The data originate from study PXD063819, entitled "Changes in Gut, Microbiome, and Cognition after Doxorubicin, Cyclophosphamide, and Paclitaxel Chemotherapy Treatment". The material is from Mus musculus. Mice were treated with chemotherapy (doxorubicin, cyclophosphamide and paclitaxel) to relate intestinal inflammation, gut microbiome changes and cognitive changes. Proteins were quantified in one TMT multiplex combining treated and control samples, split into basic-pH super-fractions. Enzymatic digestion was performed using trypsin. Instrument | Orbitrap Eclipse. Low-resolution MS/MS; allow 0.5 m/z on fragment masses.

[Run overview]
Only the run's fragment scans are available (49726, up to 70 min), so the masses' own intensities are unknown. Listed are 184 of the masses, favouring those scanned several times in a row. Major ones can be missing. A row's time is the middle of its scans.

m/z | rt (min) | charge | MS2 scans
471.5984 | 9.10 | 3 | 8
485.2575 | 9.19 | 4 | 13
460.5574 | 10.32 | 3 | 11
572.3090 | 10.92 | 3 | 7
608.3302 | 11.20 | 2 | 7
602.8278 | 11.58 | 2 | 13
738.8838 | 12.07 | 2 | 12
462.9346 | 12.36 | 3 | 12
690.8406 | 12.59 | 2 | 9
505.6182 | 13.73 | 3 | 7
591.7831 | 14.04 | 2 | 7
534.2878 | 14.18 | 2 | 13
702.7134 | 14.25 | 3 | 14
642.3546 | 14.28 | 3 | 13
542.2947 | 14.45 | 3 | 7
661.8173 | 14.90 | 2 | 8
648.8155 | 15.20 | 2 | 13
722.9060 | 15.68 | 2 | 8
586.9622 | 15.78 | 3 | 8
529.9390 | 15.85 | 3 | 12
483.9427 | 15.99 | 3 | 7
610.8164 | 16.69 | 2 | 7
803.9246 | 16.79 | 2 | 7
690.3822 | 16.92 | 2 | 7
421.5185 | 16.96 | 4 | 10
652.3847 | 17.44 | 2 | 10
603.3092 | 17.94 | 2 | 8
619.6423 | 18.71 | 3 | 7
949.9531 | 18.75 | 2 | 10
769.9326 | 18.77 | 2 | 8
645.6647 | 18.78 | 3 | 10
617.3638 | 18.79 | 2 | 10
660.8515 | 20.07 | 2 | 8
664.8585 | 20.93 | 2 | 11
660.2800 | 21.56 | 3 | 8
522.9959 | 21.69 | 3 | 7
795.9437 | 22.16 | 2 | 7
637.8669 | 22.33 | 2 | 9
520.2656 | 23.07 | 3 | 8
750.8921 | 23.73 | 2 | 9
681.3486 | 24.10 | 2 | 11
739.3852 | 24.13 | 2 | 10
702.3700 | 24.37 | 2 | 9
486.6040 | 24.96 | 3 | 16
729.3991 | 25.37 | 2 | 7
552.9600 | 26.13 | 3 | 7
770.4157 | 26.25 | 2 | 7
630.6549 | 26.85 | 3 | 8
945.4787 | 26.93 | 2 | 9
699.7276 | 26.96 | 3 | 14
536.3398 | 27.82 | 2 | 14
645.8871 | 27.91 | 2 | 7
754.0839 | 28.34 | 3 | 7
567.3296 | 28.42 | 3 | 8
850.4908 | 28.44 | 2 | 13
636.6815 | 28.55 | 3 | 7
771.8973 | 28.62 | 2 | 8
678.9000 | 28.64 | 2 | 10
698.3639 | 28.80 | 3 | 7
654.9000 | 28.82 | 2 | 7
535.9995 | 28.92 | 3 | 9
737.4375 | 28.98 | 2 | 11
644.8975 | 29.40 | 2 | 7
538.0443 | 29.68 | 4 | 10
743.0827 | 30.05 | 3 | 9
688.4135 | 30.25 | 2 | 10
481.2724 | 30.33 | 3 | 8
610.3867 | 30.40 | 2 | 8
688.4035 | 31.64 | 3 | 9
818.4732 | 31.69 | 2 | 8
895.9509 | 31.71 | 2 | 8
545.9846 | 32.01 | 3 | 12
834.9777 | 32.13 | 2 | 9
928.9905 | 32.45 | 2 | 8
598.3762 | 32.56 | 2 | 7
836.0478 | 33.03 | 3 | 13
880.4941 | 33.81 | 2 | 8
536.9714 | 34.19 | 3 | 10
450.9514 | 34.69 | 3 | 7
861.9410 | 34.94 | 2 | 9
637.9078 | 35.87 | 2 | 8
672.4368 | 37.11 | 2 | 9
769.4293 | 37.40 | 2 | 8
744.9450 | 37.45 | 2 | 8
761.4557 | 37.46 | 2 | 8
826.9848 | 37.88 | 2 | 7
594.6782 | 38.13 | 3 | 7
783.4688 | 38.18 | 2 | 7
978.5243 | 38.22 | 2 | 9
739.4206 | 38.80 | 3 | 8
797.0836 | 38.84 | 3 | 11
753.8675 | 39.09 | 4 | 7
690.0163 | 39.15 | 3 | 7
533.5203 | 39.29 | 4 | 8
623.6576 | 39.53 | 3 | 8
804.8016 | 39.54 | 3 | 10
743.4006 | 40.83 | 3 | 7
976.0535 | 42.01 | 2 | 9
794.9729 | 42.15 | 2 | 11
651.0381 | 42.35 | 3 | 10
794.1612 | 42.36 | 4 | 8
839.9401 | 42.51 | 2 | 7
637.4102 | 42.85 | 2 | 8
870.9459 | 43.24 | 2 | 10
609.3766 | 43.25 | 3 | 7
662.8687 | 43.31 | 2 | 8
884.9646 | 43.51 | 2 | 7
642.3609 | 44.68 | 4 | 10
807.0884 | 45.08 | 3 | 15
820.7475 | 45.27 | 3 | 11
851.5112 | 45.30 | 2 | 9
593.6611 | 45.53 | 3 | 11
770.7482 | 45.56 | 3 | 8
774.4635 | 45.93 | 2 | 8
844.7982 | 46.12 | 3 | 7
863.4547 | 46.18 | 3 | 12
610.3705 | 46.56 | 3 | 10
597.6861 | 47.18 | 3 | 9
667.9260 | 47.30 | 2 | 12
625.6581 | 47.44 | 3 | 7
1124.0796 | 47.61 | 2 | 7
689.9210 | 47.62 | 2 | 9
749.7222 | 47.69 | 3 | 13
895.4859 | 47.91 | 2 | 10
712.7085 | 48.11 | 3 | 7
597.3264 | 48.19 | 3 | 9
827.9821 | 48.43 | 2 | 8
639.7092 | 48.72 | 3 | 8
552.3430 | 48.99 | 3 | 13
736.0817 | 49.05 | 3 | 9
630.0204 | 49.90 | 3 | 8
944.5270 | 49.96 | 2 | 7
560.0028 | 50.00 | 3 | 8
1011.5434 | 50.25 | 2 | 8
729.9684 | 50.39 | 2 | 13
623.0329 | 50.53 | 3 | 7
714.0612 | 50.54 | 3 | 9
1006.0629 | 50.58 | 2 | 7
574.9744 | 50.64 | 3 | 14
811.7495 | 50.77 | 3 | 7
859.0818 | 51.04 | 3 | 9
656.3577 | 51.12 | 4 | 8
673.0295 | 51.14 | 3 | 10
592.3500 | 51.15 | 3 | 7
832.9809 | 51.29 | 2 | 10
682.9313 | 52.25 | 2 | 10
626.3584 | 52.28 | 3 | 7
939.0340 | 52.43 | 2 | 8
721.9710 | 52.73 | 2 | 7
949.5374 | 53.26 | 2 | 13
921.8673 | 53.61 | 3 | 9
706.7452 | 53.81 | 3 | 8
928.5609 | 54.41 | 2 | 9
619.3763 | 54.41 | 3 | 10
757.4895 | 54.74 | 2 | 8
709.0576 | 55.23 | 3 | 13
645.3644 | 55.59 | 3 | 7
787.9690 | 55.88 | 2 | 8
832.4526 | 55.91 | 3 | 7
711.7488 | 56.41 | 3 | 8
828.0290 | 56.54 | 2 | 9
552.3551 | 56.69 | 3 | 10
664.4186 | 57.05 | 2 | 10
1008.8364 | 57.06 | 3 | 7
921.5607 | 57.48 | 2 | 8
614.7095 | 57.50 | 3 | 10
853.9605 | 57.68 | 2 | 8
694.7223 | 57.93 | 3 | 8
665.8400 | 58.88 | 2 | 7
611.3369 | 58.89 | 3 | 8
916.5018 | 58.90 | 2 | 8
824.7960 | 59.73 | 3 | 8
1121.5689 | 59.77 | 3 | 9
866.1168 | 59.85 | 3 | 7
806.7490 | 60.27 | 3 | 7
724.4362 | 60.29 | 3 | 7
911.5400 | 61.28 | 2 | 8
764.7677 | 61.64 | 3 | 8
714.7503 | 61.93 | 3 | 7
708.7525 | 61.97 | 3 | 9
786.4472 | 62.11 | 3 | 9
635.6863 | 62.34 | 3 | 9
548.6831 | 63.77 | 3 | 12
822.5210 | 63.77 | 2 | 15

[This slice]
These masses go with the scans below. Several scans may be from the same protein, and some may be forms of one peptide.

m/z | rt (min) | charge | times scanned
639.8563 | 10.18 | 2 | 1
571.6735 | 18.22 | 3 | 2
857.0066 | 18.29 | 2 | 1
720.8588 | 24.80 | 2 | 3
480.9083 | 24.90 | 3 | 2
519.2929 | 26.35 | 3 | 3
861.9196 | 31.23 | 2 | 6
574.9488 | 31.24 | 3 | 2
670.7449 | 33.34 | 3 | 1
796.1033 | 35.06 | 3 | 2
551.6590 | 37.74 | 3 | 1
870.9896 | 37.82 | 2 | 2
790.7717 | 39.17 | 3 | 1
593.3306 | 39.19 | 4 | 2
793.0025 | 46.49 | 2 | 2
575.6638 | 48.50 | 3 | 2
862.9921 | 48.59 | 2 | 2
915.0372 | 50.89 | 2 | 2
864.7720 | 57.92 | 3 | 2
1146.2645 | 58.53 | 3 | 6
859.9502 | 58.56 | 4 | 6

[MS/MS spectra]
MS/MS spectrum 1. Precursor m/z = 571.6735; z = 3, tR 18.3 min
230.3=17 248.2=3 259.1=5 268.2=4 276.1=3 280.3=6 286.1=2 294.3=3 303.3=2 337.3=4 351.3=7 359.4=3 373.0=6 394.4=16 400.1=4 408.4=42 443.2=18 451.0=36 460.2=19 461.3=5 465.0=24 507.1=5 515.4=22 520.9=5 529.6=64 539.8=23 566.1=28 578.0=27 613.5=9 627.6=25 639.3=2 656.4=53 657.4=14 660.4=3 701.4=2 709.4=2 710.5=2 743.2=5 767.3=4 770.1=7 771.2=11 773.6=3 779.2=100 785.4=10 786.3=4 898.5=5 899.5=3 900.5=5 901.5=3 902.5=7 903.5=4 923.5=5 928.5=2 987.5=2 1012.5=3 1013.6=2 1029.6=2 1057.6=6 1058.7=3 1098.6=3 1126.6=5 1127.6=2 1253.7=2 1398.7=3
Suggested sequence: [+229.1629]-K[+229.1629]NNLEPVPSTR, 0.99
Fragment ions:
mz,ion
259.1,y2-NH3
276.1,y2
280.3,y5++
294.3,b1++
351.3,b2++
408.4,b3++
443.2,y4-NH3
460.2,y4
461.3,y4 13C
465.0,b4++
507.1,y9++
529.6,b5++
566.1,parent-H2O+++
578.0,b6++
627.6,b7++
656.4,y6
657.4,y6 13C
701.4,b2
770.1,b10++
785.4,y7
786.3,y7 13C
898.5,y8
899.5,y8 13C
928.5,b4
1012.5,y9
1013.6,y9 13C
1057.6,b5
1058.7,b5 13C
1126.6,y10
1127.6,y10 13C
1253.7,b7

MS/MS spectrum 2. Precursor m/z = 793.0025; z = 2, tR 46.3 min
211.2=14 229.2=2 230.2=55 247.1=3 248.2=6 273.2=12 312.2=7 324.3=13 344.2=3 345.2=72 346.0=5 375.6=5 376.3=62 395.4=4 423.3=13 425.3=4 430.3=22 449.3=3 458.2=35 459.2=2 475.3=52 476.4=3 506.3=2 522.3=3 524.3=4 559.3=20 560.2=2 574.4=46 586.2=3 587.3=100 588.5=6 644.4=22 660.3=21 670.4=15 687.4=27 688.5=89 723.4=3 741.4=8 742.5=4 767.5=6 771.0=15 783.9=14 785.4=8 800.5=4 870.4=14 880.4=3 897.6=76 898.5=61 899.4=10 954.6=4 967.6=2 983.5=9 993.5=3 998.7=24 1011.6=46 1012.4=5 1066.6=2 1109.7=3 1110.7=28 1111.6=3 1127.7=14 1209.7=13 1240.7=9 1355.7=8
Suggested sequence: [+229.1629]-DLETPIIVVK[+229.1629], 0.99
Fragment ions:
mz,ion
345.2,b1
376.3,y1
430.3,a2
449.3,y6++
458.2,b2
459.2,b2 13C
475.3,y2
476.4,y2 13C
559.3,a3
574.4,y3
587.3,b3
588.5,b3 13C
660.3,a4
670.4,b4-H2O
687.4,y4
688.5,b4
767.5,b5-H2O
783.9,parent-H2O++
785.4,b5
800.5,y5
880.4,b6-H2O
897.6,y6
983.5,a7
993.5,b7-H2O
998.7,y7
1011.6,b7
1012.4,b7 13C
1109.7,y8-H2O
1110.7,b8
1111.6,b8 13C
1127.7,y8
1209.7,b9
1240.7,y9

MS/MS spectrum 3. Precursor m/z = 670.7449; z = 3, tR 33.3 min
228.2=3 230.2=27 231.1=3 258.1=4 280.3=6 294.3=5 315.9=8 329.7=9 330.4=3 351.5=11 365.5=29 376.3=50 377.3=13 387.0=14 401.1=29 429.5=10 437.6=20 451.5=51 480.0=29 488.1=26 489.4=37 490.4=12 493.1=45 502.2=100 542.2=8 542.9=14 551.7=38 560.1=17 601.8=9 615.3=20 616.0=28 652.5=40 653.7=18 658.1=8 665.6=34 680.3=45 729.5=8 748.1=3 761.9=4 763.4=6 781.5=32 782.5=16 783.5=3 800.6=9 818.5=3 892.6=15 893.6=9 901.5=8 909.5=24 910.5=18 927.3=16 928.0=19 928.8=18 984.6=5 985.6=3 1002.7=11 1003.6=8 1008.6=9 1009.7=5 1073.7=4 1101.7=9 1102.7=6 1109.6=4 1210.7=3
Suggested sequence: [+229.1629]-K[+229.1629]AAATTVQEYLK[+229.1629], 0.99
Fragment ions:
mz,ion
294.3,b1++
329.7,b2++
365.5,b3++
376.3,y1
377.3,y1 13C
401.1,b4++
451.5,b5++
489.4,y2
490.4,y2 13C
493.1,b6-H2O++
502.2,b6++
551.7,b7++
615.3,b8++
652.5,y3
653.7,y3 13C
680.3,b9++
729.5,b3
761.9,b10++
763.4,y4-H2O
781.5,y4
782.5,y4 13C
800.6,b4
892.6,y5-NH3
893.6,y5-NH3 13C
901.5,b5
909.5,y5
910.5,y5 13C
984.6,b6-H2O
1002.7,b6
1003.6,b6 13C
1008.6,y6
1009.7,y6 13C
1101.7,b7
1102.7,b7 13C
1109.6,y7
1210.7,y8

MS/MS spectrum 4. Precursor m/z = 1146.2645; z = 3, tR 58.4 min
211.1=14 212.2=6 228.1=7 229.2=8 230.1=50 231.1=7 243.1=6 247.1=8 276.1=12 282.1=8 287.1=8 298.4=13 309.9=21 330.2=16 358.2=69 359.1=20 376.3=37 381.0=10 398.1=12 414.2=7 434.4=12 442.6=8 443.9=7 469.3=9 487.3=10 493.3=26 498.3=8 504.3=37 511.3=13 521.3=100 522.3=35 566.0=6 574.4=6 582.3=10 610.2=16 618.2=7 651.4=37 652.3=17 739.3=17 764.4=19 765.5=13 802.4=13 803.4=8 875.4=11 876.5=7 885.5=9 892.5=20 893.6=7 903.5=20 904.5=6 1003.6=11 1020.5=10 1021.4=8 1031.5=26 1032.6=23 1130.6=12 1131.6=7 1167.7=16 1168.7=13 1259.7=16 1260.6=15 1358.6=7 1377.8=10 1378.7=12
Suggested sequence: [+229.1629]-QYPPSTQVEVQNDGAESPIFQQLFQK[+229.1629], 0.99
Fragment ions:
mz,ion
330.2,a1
358.2,b1
359.1,b1 13C
376.3,y1
487.3,y2-NH3
493.3,a2
504.3,y2
521.3,b2
522.3,b2 13C
566.0,b8++
618.2,b3
651.4,y3
652.3,y3 13C
764.4,y4
802.4,b5
803.4,b5 13C
875.4,y5-NH3 or a6
892.5,y5
893.6,y5 13C
903.5,b6
904.5,b6 13C
1003.6,y6-NH3 or a7
1020.5,y6
1031.5,b7
1130.6,b8
1131.6,b8 13C
1167.7,y7
1168.7,y7 13C
1259.7,b9
1260.6,b9 13C
1358.6,b10
1377.8,y9

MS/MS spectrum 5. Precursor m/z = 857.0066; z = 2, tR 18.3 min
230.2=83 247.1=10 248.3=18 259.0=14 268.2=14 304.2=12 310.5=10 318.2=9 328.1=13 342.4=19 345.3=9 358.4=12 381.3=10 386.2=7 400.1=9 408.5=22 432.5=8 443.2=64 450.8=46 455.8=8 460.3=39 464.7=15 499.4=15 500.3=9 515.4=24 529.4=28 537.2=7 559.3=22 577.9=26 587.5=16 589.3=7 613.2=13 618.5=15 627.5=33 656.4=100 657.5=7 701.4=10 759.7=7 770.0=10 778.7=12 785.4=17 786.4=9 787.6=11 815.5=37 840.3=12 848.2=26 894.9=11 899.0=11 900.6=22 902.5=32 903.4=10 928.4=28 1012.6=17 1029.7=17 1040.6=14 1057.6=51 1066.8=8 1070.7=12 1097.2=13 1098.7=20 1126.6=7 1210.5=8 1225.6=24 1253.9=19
The same neutral mass as scan 1, at another charge and at about the same time. Shared peaks include that scan's b6++, b7, b7++, y4, y6, y7, y9 and y10.
Suggested sequence: [+229.1629]-K[+229.1629]NNLEPVPSTR, 0.99
Fragment ions:
mz,ion
460.3,y4
559.3,y5
577.9,b6++
587.5,b1
627.5,b7++
656.4,y6
657.5,y6 13C
701.4,b2
785.4,y7
786.4,y7 13C
787.6,a3
815.5,b3
848.2,parent-H2O++
900.6,a4
1012.6,y9
1040.6,b5-NH3
1057.6,b5
1126.6,y10
1253.9,b7

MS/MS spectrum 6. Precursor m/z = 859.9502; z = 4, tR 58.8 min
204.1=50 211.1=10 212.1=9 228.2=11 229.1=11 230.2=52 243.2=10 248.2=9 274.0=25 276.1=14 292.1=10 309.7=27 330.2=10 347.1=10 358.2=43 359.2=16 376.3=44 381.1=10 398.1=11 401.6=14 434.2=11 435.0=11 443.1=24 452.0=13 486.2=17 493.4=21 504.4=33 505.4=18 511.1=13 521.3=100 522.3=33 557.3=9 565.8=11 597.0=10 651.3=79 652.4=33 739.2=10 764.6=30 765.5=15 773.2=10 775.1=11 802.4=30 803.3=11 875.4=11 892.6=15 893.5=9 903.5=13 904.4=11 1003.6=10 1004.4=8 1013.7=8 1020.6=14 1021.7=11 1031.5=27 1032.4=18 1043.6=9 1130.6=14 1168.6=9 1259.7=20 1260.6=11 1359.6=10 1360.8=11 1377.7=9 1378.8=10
Same neutral mass as scan 4, at another charge and at about the same time. Shared peaks include scan 4's b9, y1, y2, y3, y4, y5, y6 and y9.
Suggested sequence: [+229.1629]-QYPPSTQVEVQNDGAESPIFQQLFQK[+229.1629], 0.99
Fragment ions:
mz,ion
330.2,a1
358.2,b1 or y1-H2O
376.3,y1
493.4,a2
504.4,y2
521.3,b2
522.3,b2 13C
651.3,y3
652.4,y3 13C
764.6,y4
765.5,y4 13C
802.4,b5
803.3,b5 13C
892.6,y5
893.5,y5 13C
903.5,b6
1003.6,y6-NH3 or a7
1020.6,y6
1021.7,y6 13C
1031.5,b7
1032.4,b7 13C
1130.6,b8
1259.7,b9
1260.6,b9 13C
1360.8,y9-NH3
1377.7,y9
1378.8,y9 13C

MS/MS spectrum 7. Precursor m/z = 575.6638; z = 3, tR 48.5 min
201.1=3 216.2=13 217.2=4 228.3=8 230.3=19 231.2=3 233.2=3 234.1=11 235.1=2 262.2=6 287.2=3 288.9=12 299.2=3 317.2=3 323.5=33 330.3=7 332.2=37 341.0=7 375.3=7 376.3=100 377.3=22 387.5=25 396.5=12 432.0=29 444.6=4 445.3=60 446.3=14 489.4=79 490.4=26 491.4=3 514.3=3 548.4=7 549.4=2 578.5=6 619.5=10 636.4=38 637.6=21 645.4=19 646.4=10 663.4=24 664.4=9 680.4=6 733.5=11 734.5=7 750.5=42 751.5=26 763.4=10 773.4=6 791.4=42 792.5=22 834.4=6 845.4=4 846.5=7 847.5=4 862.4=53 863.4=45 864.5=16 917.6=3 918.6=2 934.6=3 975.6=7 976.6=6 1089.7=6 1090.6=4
Suggested sequence: [+229.1629]-SGAMSQALNFIK[+229.1629], 0.99
Fragment ions:
mz,ion
288.9,b4++
317.2,b1
376.3,y1
377.3,y1 13C
387.5,b6-H2O++
396.5,b6++
432.0,b7++
445.3,b3
446.3,b3 13C
489.4,y2
490.4,y2 13C
548.4,a4
636.4,y3
645.4,b5-H2O
646.4,b5-H2O 13C
663.4,b5
664.4,b5 13C
733.5,y4-NH3
734.5,y4-NH3 13C
750.5,y4
751.5,y4 13C
791.4,b6
792.5,b6 13C
846.5,y5-NH3
847.5,y5-NH3 13C
862.4,b7
917.6,y6-NH3
934.6,y6
975.6,b8
1089.7,b9
1090.6,b9 13C

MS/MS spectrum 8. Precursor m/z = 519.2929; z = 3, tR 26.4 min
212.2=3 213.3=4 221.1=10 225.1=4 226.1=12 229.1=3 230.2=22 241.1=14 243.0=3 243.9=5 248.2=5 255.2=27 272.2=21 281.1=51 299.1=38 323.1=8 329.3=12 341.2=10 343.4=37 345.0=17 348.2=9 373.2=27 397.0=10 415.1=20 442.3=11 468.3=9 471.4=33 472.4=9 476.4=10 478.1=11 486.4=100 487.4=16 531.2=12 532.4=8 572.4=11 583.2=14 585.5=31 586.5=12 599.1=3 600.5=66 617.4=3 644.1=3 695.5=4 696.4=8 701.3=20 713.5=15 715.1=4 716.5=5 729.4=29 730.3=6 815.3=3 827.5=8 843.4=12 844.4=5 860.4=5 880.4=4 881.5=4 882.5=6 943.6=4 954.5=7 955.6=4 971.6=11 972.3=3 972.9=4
Suggested sequence: [+229.1629]-LQEENQVITPR, 0.99
Fragment ions:
mz,ion
243.9,y4++
255.2,y2-NH3
272.2,y2
343.4,b1
373.2,y3
468.3,y4-H2O
471.4,b2
472.4,b2 13C
486.4,y4
487.4,y4 13C
572.4,a3
585.5,y5
586.5,y5 13C
600.5,b3
713.5,y6
729.4,b4
730.3,b4 13C
827.5,y7
843.4,b5
844.4,b5 13C
954.5,b6-NH3
955.6,b6-NH3 13C
971.6,b6

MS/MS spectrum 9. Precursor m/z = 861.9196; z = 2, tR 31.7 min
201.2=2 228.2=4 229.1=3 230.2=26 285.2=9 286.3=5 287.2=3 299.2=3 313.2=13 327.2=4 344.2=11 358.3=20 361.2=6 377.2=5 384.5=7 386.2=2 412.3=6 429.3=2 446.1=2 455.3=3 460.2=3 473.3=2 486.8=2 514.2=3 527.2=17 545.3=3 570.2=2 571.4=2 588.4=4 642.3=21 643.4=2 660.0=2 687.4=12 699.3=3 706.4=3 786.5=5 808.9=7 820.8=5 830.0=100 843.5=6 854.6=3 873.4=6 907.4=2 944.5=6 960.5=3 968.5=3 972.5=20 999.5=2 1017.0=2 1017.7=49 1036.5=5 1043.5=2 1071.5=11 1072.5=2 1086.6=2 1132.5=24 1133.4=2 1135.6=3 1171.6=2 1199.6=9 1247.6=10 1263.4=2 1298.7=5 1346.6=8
Suggested sequence: [+229.1629]-M[+15.9949]VDDGSGEVQVWR, 0.99
Fragment ions:
mz,ion
344.2,y2-NH3
361.2,y2
377.2,b1
460.2,y3
570.2,y4-H2O
588.4,y4
687.4,y5
706.4,b4
873.4,y7
907.4,b7
960.5,y8
999.5,y9-H2O
1017.7,y9
1036.5,b8
1132.5,y10
1133.4,y10 13C
1135.6,b9
1247.6,y11
1346.6,y12

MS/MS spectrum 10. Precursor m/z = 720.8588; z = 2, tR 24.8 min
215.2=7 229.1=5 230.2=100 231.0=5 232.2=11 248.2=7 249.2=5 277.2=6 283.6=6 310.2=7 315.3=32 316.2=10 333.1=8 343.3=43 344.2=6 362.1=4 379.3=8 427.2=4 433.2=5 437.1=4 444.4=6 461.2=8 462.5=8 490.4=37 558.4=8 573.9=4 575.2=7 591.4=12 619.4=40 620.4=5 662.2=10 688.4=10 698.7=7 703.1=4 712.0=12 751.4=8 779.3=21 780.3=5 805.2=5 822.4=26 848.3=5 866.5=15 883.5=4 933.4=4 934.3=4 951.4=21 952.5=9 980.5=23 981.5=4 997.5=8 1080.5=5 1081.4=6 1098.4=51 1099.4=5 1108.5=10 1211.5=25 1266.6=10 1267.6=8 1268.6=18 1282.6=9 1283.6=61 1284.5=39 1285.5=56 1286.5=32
Suggested sequence: [+229.1629]-LFEC[+57.0215]SNQTGR, 0.99
Fragment ions:
mz,ion
232.2,y2
315.3,a1
333.1,y3
343.3,b1
461.2,y4
490.4,b2
575.2,y5
591.4,a3
619.4,b3
620.4,b3 13C
662.2,y6
712.0,parent-H2O++
751.4,a4
779.3,b4
780.3,b4 13C
822.4,y7
848.3,b5-H2O
866.5,b5
933.4,y8-H2O
951.4,y8
952.5,y8 13C
980.5,b6
981.5,b6 13C
1080.5,y9-H2O
1081.4,y9-NH3
1098.4,y9
1099.4,y9 13C
1108.5,b7
1266.6,b9
1267.6,b9 13C

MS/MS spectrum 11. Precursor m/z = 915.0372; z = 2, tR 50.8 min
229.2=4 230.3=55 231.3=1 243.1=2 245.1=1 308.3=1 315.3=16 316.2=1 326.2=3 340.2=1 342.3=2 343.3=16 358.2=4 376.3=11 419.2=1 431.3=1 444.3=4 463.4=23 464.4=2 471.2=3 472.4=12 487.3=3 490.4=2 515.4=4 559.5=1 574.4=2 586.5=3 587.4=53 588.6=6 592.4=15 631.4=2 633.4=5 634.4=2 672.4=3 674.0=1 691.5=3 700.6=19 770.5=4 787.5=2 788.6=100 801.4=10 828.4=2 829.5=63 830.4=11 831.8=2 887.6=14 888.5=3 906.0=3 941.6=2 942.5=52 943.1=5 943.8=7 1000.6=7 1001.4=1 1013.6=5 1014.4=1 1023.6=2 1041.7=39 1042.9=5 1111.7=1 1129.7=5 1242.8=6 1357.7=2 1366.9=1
Suggested sequence: [+229.1629]-IEDLELVPVESK[+229.1629], 0.99
Fragment ions:
mz,ion
315.3,a1
343.3,b1
376.3,y1
463.4,y2
464.4,y2 13C
472.4,b2
574.4,y3-H2O
587.4,b3
592.4,y3
672.4,a4
691.5,y4
700.6,b4
770.5,y5-H2O
788.6,y5
801.4,a5
829.5,b5
830.4,b5 13C
887.6,y6
888.5,y6 13C
906.0,parent-H2O++
942.5,b6
1000.6,y7
1013.6,a7
1041.7,b7
1111.7,y8-H2O
1129.7,y8
1242.8,y9
1357.7,y10
1366.9,b10

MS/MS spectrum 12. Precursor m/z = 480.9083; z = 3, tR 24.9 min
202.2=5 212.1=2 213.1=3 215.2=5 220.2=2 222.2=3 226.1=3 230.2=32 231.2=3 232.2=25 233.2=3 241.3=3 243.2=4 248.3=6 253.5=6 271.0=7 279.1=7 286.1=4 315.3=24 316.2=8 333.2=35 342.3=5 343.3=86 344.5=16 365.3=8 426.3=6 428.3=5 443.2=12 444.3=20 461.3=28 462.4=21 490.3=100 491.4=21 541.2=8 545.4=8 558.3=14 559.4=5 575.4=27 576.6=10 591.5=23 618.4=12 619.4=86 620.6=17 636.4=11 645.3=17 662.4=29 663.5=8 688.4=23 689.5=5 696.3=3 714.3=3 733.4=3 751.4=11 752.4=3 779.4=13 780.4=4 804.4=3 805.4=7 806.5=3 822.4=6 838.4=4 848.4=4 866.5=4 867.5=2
Same neutral mass as scan 10, in a different charge state and at about the same time. Recurring here: scan 10's b4, b5, y2, y3, y4, y5, y6 and y7.
Suggested sequence: [+229.1629]-LFEC[+57.0215]SNQTGR, 0.99
Fragment ions:
mz,ion
215.2,y2-NH3
232.2,y2
315.3,a1
333.2,y3
343.3,b1
443.2,y4-H2O
444.3,y4-NH3
461.3,y4
490.3,b2
491.4,b2 13C
558.3,y5-NH3
559.4,y5-NH3 13C
575.4,y5
591.5,a3
619.4,b3
620.6,b3 13C
645.3,y6-NH3
662.4,y6
663.5,y6 13C
779.4,b4
780.4,b4 13C
804.4,y7-H2O
805.4,y7-NH3
806.5,y7-NH3 13C
822.4,y7
848.4,b5-H2O
866.5,b5
867.5,b5 13C

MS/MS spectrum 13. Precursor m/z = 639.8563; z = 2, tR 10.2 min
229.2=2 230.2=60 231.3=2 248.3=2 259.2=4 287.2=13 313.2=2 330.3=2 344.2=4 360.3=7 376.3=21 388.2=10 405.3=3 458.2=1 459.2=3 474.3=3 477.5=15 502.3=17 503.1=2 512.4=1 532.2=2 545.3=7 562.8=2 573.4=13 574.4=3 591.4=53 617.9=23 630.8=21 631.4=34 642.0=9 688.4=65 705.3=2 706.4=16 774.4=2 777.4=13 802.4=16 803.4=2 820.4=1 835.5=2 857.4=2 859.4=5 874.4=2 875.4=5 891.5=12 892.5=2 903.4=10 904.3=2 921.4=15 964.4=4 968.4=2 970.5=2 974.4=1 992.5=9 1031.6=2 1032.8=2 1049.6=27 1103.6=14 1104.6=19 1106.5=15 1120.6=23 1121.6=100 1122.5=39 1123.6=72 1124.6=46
Suggested sequence: [+229.1629]-GTNADNTK[+229.1629], 0.99
Fragment ions:
mz,ion
259.2,a1
287.2,b1
360.3,a2
376.3,y1
388.2,b2
474.3,a3
477.5,y2
502.3,b3
503.1,b3 13C
545.3,a4
573.4,b4
591.4,y3
630.8,parent-H2O++
688.4,b5
706.4,y4
777.4,y5
802.4,b6
803.4,b6 13C
874.4,y6-NH3
875.4,a7
891.5,y6
892.5,y6 13C
903.4,b7
904.3,b7 13C
992.5,y7

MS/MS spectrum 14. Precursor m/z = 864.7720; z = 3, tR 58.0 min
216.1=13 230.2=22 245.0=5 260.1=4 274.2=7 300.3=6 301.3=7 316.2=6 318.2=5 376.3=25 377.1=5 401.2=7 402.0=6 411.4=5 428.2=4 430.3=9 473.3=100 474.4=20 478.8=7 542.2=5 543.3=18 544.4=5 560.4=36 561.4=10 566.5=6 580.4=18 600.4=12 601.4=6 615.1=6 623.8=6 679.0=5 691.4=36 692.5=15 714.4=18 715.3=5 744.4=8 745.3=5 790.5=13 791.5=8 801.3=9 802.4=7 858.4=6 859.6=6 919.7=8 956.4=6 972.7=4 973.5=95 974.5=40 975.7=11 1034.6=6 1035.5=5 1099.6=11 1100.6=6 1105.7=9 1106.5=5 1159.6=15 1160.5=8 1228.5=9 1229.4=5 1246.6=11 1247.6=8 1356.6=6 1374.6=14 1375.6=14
Suggested sequence: [+229.1629]-AELGNSGDWSQIADEVMSPK[+229.1629], 0.99
Fragment ions:
mz,ion
301.3,b1
376.3,y1
377.1,y1 13C
430.3,b2
473.3,y2
474.4,y2 13C
543.3,b3
544.4,b3 13C
560.4,y3
561.4,y3 13C
580.4,b9++
600.4,b4
601.4,b4 13C
623.8,b10++
691.4,y4
692.5,y4 13C
714.4,b5
715.3,b5 13C
744.4,b12++
790.5,y5
791.5,y5 13C
801.3,b6 or y12-H2O++
858.4,b7
956.4,b8-NH3
973.5,b8
974.5,b8 13C
1034.6,y7
1035.5,y7 13C
1105.7,y8
1106.5,y8 13C
1159.6,b9
1160.5,b9 13C
1228.5,b10-H2O
1229.4,b10-H2O 13C
1246.6,b10
1247.6,b10 13C
1356.6,b11-H2O
1374.6,b11
1375.6,b11 13C

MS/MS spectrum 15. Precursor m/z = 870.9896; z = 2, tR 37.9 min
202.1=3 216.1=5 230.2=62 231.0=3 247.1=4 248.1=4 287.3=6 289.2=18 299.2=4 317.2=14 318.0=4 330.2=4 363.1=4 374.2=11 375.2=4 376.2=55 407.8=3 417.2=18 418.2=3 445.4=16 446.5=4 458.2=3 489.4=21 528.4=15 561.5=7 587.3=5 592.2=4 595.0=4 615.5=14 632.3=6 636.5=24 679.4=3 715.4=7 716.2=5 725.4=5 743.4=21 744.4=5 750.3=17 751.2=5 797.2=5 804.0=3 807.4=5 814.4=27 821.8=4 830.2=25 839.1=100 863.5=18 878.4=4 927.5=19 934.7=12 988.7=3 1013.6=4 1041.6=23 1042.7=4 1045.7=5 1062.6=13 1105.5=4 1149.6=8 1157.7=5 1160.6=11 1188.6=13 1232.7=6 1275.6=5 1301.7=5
Against scan 7, the neutral mass is about 16.00 Da heavier. Recurring here: scan 7's b1, b3, y1, y2, y3, y4 and y6. Shifted by that mass: scan 7's b5 to 679.4, b6 to 807.4, b7 to 878.4, b9 to 1105.5.
Suggested sequence: [+229.1629]-SGAM[+15.9949]SQALNFIK[+229.1629], 0.99
Fragment ions:
mz,ion
289.2,a1
317.2,b1
374.2,b2
375.2,b2 13C
376.2,y1
417.2,a3
445.4,b3
446.5,b3 13C
489.4,y2
592.2,b4
636.5,y3
679.4,b5
750.3,y4
751.2,y4 13C
807.4,b6
863.5,y5
878.4,b7
934.7,y6
1045.7,y7-NH3
1062.6,y7
1105.5,b9
1149.6,y8

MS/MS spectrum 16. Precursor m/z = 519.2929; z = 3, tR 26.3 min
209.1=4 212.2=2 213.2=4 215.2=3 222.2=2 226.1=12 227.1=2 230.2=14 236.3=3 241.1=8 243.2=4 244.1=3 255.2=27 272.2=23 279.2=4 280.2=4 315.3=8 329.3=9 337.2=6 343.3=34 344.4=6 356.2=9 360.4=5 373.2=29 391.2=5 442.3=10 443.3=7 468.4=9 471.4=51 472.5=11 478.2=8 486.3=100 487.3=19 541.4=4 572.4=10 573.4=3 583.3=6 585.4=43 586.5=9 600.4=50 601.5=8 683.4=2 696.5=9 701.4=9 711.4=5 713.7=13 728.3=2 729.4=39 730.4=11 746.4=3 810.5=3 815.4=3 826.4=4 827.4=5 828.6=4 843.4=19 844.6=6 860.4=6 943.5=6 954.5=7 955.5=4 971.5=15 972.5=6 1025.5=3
Same precursor as scan 8 and at about the same time. Shared peaks include that scan's b4, b5, b6, y2, y3, y4, y5 and y7.
Suggested sequence: [+229.1629]-LQEENQVITPR, 0.99
Fragment ions:
mz,ion
255.2,y2-NH3
272.2,y2
315.3,a1
343.3,b1
373.2,y3
468.4,y4-H2O
471.4,b2
472.5,b2 13C
486.3,y4
487.3,y4 13C
572.4,a3
585.4,y5
586.5,y5 13C
600.4,b3
601.5,b3 13C
711.4,b4-H2O
729.4,b4
730.4,b4 13C
810.5,y7-NH3
826.4,b5-NH3
827.4,y7
843.4,b5
844.6,b5 13C
971.5,b6
972.5,b6 13C

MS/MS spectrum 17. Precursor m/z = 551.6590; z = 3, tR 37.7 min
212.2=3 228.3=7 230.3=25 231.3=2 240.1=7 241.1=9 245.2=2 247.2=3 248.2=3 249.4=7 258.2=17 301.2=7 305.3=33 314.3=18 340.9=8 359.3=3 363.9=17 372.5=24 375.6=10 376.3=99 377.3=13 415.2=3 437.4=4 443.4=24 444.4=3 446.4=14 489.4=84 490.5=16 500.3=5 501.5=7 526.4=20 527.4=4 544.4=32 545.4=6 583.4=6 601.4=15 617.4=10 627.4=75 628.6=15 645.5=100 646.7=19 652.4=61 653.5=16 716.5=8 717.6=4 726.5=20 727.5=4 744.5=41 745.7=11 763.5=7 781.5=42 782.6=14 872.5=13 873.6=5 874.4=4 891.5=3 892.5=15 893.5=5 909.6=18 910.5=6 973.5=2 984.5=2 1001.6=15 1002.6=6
Compared with scan 3, this peptide measures about 357.26 Da lighter. The peaks in common include that scan's y1, y2, y3, y4 and y5. Shifted by that mass, divided by the ion's charge: that scan's b4 to 443.4 (b3 here), b5 to 544.4 (b4 here), b6 to 645.5 (b5 here), b7 to 744.5 (b6 here), b9++ to 501.5 (b8++ here).
Suggested sequence: [+229.1629]-AAATTVQEYLK[+229.1629], 0.99
Fragment ions:
mz,ion
245.2,y2++
301.2,b1
314.3,b5-H2O++
359.3,y1-NH3
363.9,b6-H2O++
376.3,y1
377.3,y1 13C
415.2,a3
443.4,b3
444.4,b3 13C
446.4,y5-H2O++
489.4,y2
490.5,y2 13C
501.5,b8++
526.4,b4-H2O
527.4,b4-H2O 13C
544.4,b4
545.4,b4 13C
627.4,b5-H2O
628.6,b5-H2O 13C
645.5,b5
652.4,y3
653.5,y3 13C
726.5,b6-H2O
727.5,b6-H2O 13C
744.5,b6
763.5,y4-H2O
781.5,y4
782.6,y4 13C
872.5,b7
873.6,b7 13C
891.5,y5-H2O
892.5,y5-NH3
893.5,y5-NH3 13C
909.6,y5
910.5,y5 13C
1001.6,b8
1002.6,b8 13C

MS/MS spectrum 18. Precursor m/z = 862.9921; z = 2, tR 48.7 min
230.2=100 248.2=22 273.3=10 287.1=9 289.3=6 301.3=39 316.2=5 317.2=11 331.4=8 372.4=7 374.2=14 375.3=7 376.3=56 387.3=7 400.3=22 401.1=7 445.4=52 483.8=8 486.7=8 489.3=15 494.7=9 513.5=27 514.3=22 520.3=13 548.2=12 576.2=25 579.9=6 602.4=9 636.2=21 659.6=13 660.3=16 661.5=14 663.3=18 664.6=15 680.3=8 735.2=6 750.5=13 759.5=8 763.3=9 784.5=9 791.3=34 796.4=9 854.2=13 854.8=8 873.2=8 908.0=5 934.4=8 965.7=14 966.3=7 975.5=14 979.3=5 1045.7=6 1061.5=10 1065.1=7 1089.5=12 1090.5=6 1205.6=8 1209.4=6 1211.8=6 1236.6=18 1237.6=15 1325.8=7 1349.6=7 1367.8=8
Same neutral mass as scan 7, at another charge and at about the same time. Recurring here: that scan's b5, b6, b8, b9, y1, y2, y4 and y6.
Suggested sequence: [+229.1629]-SGAMSQALNFIK[+229.1629], 0.99
Fragment ions:
mz,ion
289.3,a1
317.2,b1
374.2,b2
376.3,y1
445.4,b3
489.3,y2
548.2,a4
576.2,b4
663.3,b5
750.5,y4
763.3,a6
791.3,b6
854.2,parent-H2O++
934.4,y6
975.5,b8
1045.7,y7-NH3
1061.5,a9
1089.5,b9
1090.5,b9 13C
1236.6,b10
1237.6,b10 13C
1349.6,b11

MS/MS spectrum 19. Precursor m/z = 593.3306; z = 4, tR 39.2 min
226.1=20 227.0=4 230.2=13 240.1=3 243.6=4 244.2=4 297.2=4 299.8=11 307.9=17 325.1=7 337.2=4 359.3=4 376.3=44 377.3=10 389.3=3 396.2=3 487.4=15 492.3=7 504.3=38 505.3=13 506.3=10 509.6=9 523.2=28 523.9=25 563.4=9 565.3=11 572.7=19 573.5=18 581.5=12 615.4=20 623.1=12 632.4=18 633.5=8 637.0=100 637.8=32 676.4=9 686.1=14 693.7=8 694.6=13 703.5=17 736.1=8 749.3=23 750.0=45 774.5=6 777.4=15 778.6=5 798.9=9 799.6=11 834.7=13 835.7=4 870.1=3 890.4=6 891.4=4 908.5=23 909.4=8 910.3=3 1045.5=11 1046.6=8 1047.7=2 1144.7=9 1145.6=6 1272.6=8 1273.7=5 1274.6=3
Suggested sequence: [+229.1629]-FDALTMHVQPQVAAQQK[+229.1629], 0.99
Fragment ions:
mz,ion
359.3,y1-NH3
376.3,y1
377.3,y1 13C
487.4,y2-NH3
492.3,b2
504.3,y2
505.3,y2 13C
523.2,b7++
563.4,b3
572.7,b8++
615.4,y3-NH3
632.4,y3
633.5,y3 13C
637.0,b9++
676.4,b4
703.5,y4
749.3,b11++
774.5,y5
777.4,b5
778.6,b5 13C
798.9,b12++
834.7,b13++
870.1,b14++
890.4,b6-H2O
891.4,b6-H2O 13C
908.5,b6
909.4,b6 13C
1045.5,b7
1046.6,b7 13C
1144.7,b8
1145.6,b8 13C
1272.6,b9
1273.7,b9 13C

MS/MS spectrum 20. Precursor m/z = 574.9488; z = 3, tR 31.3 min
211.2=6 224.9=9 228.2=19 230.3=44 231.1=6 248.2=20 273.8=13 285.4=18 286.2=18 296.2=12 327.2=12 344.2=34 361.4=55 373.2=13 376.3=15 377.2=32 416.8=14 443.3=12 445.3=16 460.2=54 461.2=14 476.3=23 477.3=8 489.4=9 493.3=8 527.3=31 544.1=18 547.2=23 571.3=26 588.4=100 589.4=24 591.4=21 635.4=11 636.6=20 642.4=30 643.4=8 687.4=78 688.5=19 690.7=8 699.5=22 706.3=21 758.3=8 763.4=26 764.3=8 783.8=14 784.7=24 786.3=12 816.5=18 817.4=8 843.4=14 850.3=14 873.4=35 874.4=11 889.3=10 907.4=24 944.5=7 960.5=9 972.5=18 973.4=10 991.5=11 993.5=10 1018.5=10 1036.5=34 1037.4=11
Same neutral mass as scan 9, at another charge and at about the same time. Shared peaks include scan 9's b7, b8, y2, y3, y4, y5, y7 and y8.
Suggested sequence: [+229.1629]-M[+15.9949]VDDGSGEVQVWR, 0.99
Fragment ions:
mz,ion
344.2,y5++ or y2-NH3
361.4,y2
377.2,b1
416.8,b6-H2O++
443.3,y3-NH3
445.3,b7-H2O++
460.2,y3
461.2,y3 13C
476.3,b2
477.3,b2 13C
571.3,y4-NH3
588.4,y4
589.4,y4 13C
591.4,b3
687.4,y5
688.5,y5 13C
706.3,b4
763.4,b5
764.3,b5 13C
816.5,y6
817.4,y6 13C
850.3,b6
873.4,y7
874.4,y7 13C
907.4,b7
960.5,y8
1018.5,b8-H2O
1036.5,b8
1037.4,b8 13C

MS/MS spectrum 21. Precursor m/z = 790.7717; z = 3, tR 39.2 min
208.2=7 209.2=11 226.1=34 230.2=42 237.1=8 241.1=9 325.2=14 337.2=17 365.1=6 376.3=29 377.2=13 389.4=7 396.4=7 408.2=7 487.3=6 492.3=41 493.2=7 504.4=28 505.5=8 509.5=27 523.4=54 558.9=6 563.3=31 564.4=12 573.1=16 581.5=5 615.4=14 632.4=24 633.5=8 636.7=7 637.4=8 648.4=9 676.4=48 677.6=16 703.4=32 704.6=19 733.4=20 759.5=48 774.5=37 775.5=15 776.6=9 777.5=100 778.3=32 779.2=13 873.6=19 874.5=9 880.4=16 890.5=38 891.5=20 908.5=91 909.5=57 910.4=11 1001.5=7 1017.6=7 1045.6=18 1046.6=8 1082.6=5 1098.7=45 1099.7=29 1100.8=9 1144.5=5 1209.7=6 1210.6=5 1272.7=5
Same neutral mass as scan 19, at another charge and at about the same time. Recurring here: scan 19's b8++, b9, b9++, y1, y2, y3, y4 and y5.
Suggested sequence: [+229.1629]-FDALTMHVQPQVAAQQK[+229.1629], 0.99
Fragment ions:
mz,ion
376.3,y1
389.4,b5++
487.3,y2-NH3
492.3,b2
493.2,b2 13C
504.4,y2
505.5,y2 13C
523.4,b7++
563.3,b3
564.4,b3 13C
573.1,b8++
615.4,y3-NH3
632.4,y3
633.5,y3 13C
636.7,b9++
648.4,a4
676.4,b4
677.6,b4 13C
703.4,y4
704.6,y4 13C
759.5,b5-H2O
774.5,y5
775.5,y5 13C
777.5,b5
778.3,b5 13C
873.6,y6
874.5,y6 13C
890.5,b6-H2O
891.5,b6-H2O 13C
908.5,b6
909.5,b6 13C
1001.5,y7
1017.6,a7
1045.6,b7
1046.6,b7 13C
1098.7,y8
1099.7,y8 13C
1144.5,b8
1209.7,y9-NH3
1210.6,y9-NH3 13C
1272.7,b9

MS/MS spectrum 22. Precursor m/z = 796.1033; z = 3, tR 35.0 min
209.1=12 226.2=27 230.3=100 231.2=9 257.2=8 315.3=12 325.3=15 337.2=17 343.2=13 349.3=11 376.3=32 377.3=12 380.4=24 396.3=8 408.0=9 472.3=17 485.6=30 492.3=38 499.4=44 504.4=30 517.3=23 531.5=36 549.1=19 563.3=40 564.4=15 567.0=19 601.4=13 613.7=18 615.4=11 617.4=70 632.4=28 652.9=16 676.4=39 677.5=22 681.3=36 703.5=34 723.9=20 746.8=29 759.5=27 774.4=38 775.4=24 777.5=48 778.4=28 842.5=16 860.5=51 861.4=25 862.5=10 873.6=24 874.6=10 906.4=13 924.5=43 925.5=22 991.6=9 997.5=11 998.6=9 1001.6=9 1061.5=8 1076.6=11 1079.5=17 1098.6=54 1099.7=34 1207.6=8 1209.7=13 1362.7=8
Against scan 19, the neutral mass is about 15.99 Da heavier. Shared peaks include that scan's b3, b4, b5, y1, y2, y3, y4 and y5. Moved by the same mass, divided by the ion's charge: that scan's b6 to 924.5, b7 to 1061.5, b7++ to 531.5, b13++ to 842.5.
Suggested sequence: [+229.1629]-FDALTM[+15.9949]HVQPQVAAQQK[+229.1629], 0.99
Fragment ions:
mz,ion
349.3,a1
376.3,y1
492.3,b2
504.4,y2
531.5,b7++
563.3,b3
564.4,b3 13C
613.7,y9++
615.4,y3-NH3
632.4,y3
676.4,b4
677.5,b4 13C
703.5,y4
759.5,b5-H2O
774.4,y5
775.4,y5 13C
777.5,b5
778.4,b5 13C
842.5,b13++
873.6,y6
874.6,y6 13C
906.4,b6-H2O
924.5,b6
925.5,b6 13C
1001.6,y7
1061.5,b7
1098.6,y8
1099.7,y8 13C
1209.7,y9-NH3

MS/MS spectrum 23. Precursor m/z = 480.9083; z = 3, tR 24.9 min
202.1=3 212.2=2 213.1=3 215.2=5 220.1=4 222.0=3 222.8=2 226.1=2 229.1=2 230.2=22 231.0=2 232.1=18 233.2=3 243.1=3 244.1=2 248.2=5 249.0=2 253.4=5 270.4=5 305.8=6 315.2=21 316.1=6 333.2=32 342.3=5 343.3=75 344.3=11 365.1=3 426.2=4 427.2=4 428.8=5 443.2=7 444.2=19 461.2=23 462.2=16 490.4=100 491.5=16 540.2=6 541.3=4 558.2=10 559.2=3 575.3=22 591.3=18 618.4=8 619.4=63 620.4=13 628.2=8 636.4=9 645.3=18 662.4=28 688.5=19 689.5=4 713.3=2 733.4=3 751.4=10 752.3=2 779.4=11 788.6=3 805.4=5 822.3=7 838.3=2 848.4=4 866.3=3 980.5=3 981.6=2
Same precursor as scan 12 and at about the same time. The peaks in common include that scan's b4, b5, y2, y3, y4, y5, y6 and y7.
Suggested sequence: [+229.1629]-LFEC[+57.0215]SNQTGR, 0.99
Fragment ions:
mz,ion
215.2,y2-NH3
232.1,y2
315.2,y3-H2O or a1
333.2,y3
343.3,b1
443.2,y4-H2O
444.2,y4-NH3
461.2,y4
490.4,b2
491.5,b2 13C
575.3,y5
591.3,a3
619.4,b3
620.4,b3 13C
645.3,y6-NH3
662.4,y6
751.4,a4
779.4,b4
805.4,y7-NH3
822.3,y7
866.3,b5
980.5,b6
981.6,b6 13C

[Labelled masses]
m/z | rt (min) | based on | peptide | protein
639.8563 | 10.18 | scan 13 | [+229.1629]-GTNADNTK[+229.1629] | Vil1
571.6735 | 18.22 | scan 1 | [+229.1629]-K[+229.1629]NNLEPVPSTR | Vil1
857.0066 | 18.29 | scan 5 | [+229.1629]-K[+229.1629]NNLEPVPSTR | Vil1
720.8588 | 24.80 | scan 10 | [+229.1629]-LFEC[+57.0215]SNQTGR | Vil1
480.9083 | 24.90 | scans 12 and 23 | [+229.1629]-LFEC[+57.0215]SNQTGR | Vil1
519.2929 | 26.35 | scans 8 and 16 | [+229.1629]-LQEENQVITPR | Vil1
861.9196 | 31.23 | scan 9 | [+229.1629]-M[+15.9949]VDDGSGEVQVWR | Vil1
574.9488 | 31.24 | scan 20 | [+229.1629]-M[+15.9949]VDDGSGEVQVWR | Vil1
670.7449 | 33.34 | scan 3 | [+229.1629]-K[+229.1629]AAATTVQEYLK[+229.1629] | Vil1
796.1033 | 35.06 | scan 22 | [+229.1629]-FDALTM[+15.9949]HVQPQVAAQQK[+229.1629] | Vil1
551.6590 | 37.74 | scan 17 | [+229.1629]-AAATTVQEYLK[+229.1629] | Vil1
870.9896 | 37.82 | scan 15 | [+229.1629]-SGAM[+15.9949]SQALNFIK[+229.1629] | Vil1
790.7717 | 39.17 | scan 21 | [+229.1629]-FDALTMHVQPQVAAQQK[+229.1629] | Vil1
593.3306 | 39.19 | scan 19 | [+229.1629]-FDALTMHVQPQVAAQQK[+229.1629] | Vil1
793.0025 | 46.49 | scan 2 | [+229.1629]-DLETPIIVVK[+229.1629] | Vil1
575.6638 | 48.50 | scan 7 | [+229.1629]-SGAMSQALNFIK[+229.1629] | Vil1
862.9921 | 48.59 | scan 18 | [+229.1629]-SGAMSQALNFIK[+229.1629] | Vil1
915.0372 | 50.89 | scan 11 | [+229.1629]-IEDLELVPVESK[+229.1629] | Vil1
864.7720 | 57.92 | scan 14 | [+229.1629]-AELGNSGDWSQIADEVMSPK[+229.1629] | Vil1
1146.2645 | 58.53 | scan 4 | [+229.1629]-QYPPSTQVEVQNDGAESPIFQQLFQK[+229.1629] | Vil1
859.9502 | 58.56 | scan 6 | [+229.1629]-QYPPSTQVEVQNDGAESPIFQQLFQK[+229.1629] | Vil1

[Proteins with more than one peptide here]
- Scans 1, 2, 3, 4, 5, 6, 7, 8, 9, 10, 11, 12, 13, 14, 15, 16, 17, 18, 19, 20, 21, 22 and 23: 13 peptides of Villin-1 (Vil1, Q62468). These scans cover residues 309-320, 323-348, 375-416, 506-516, 522-529, 610-630, 672-683, 690-699 and 730-749 of its 827 residues.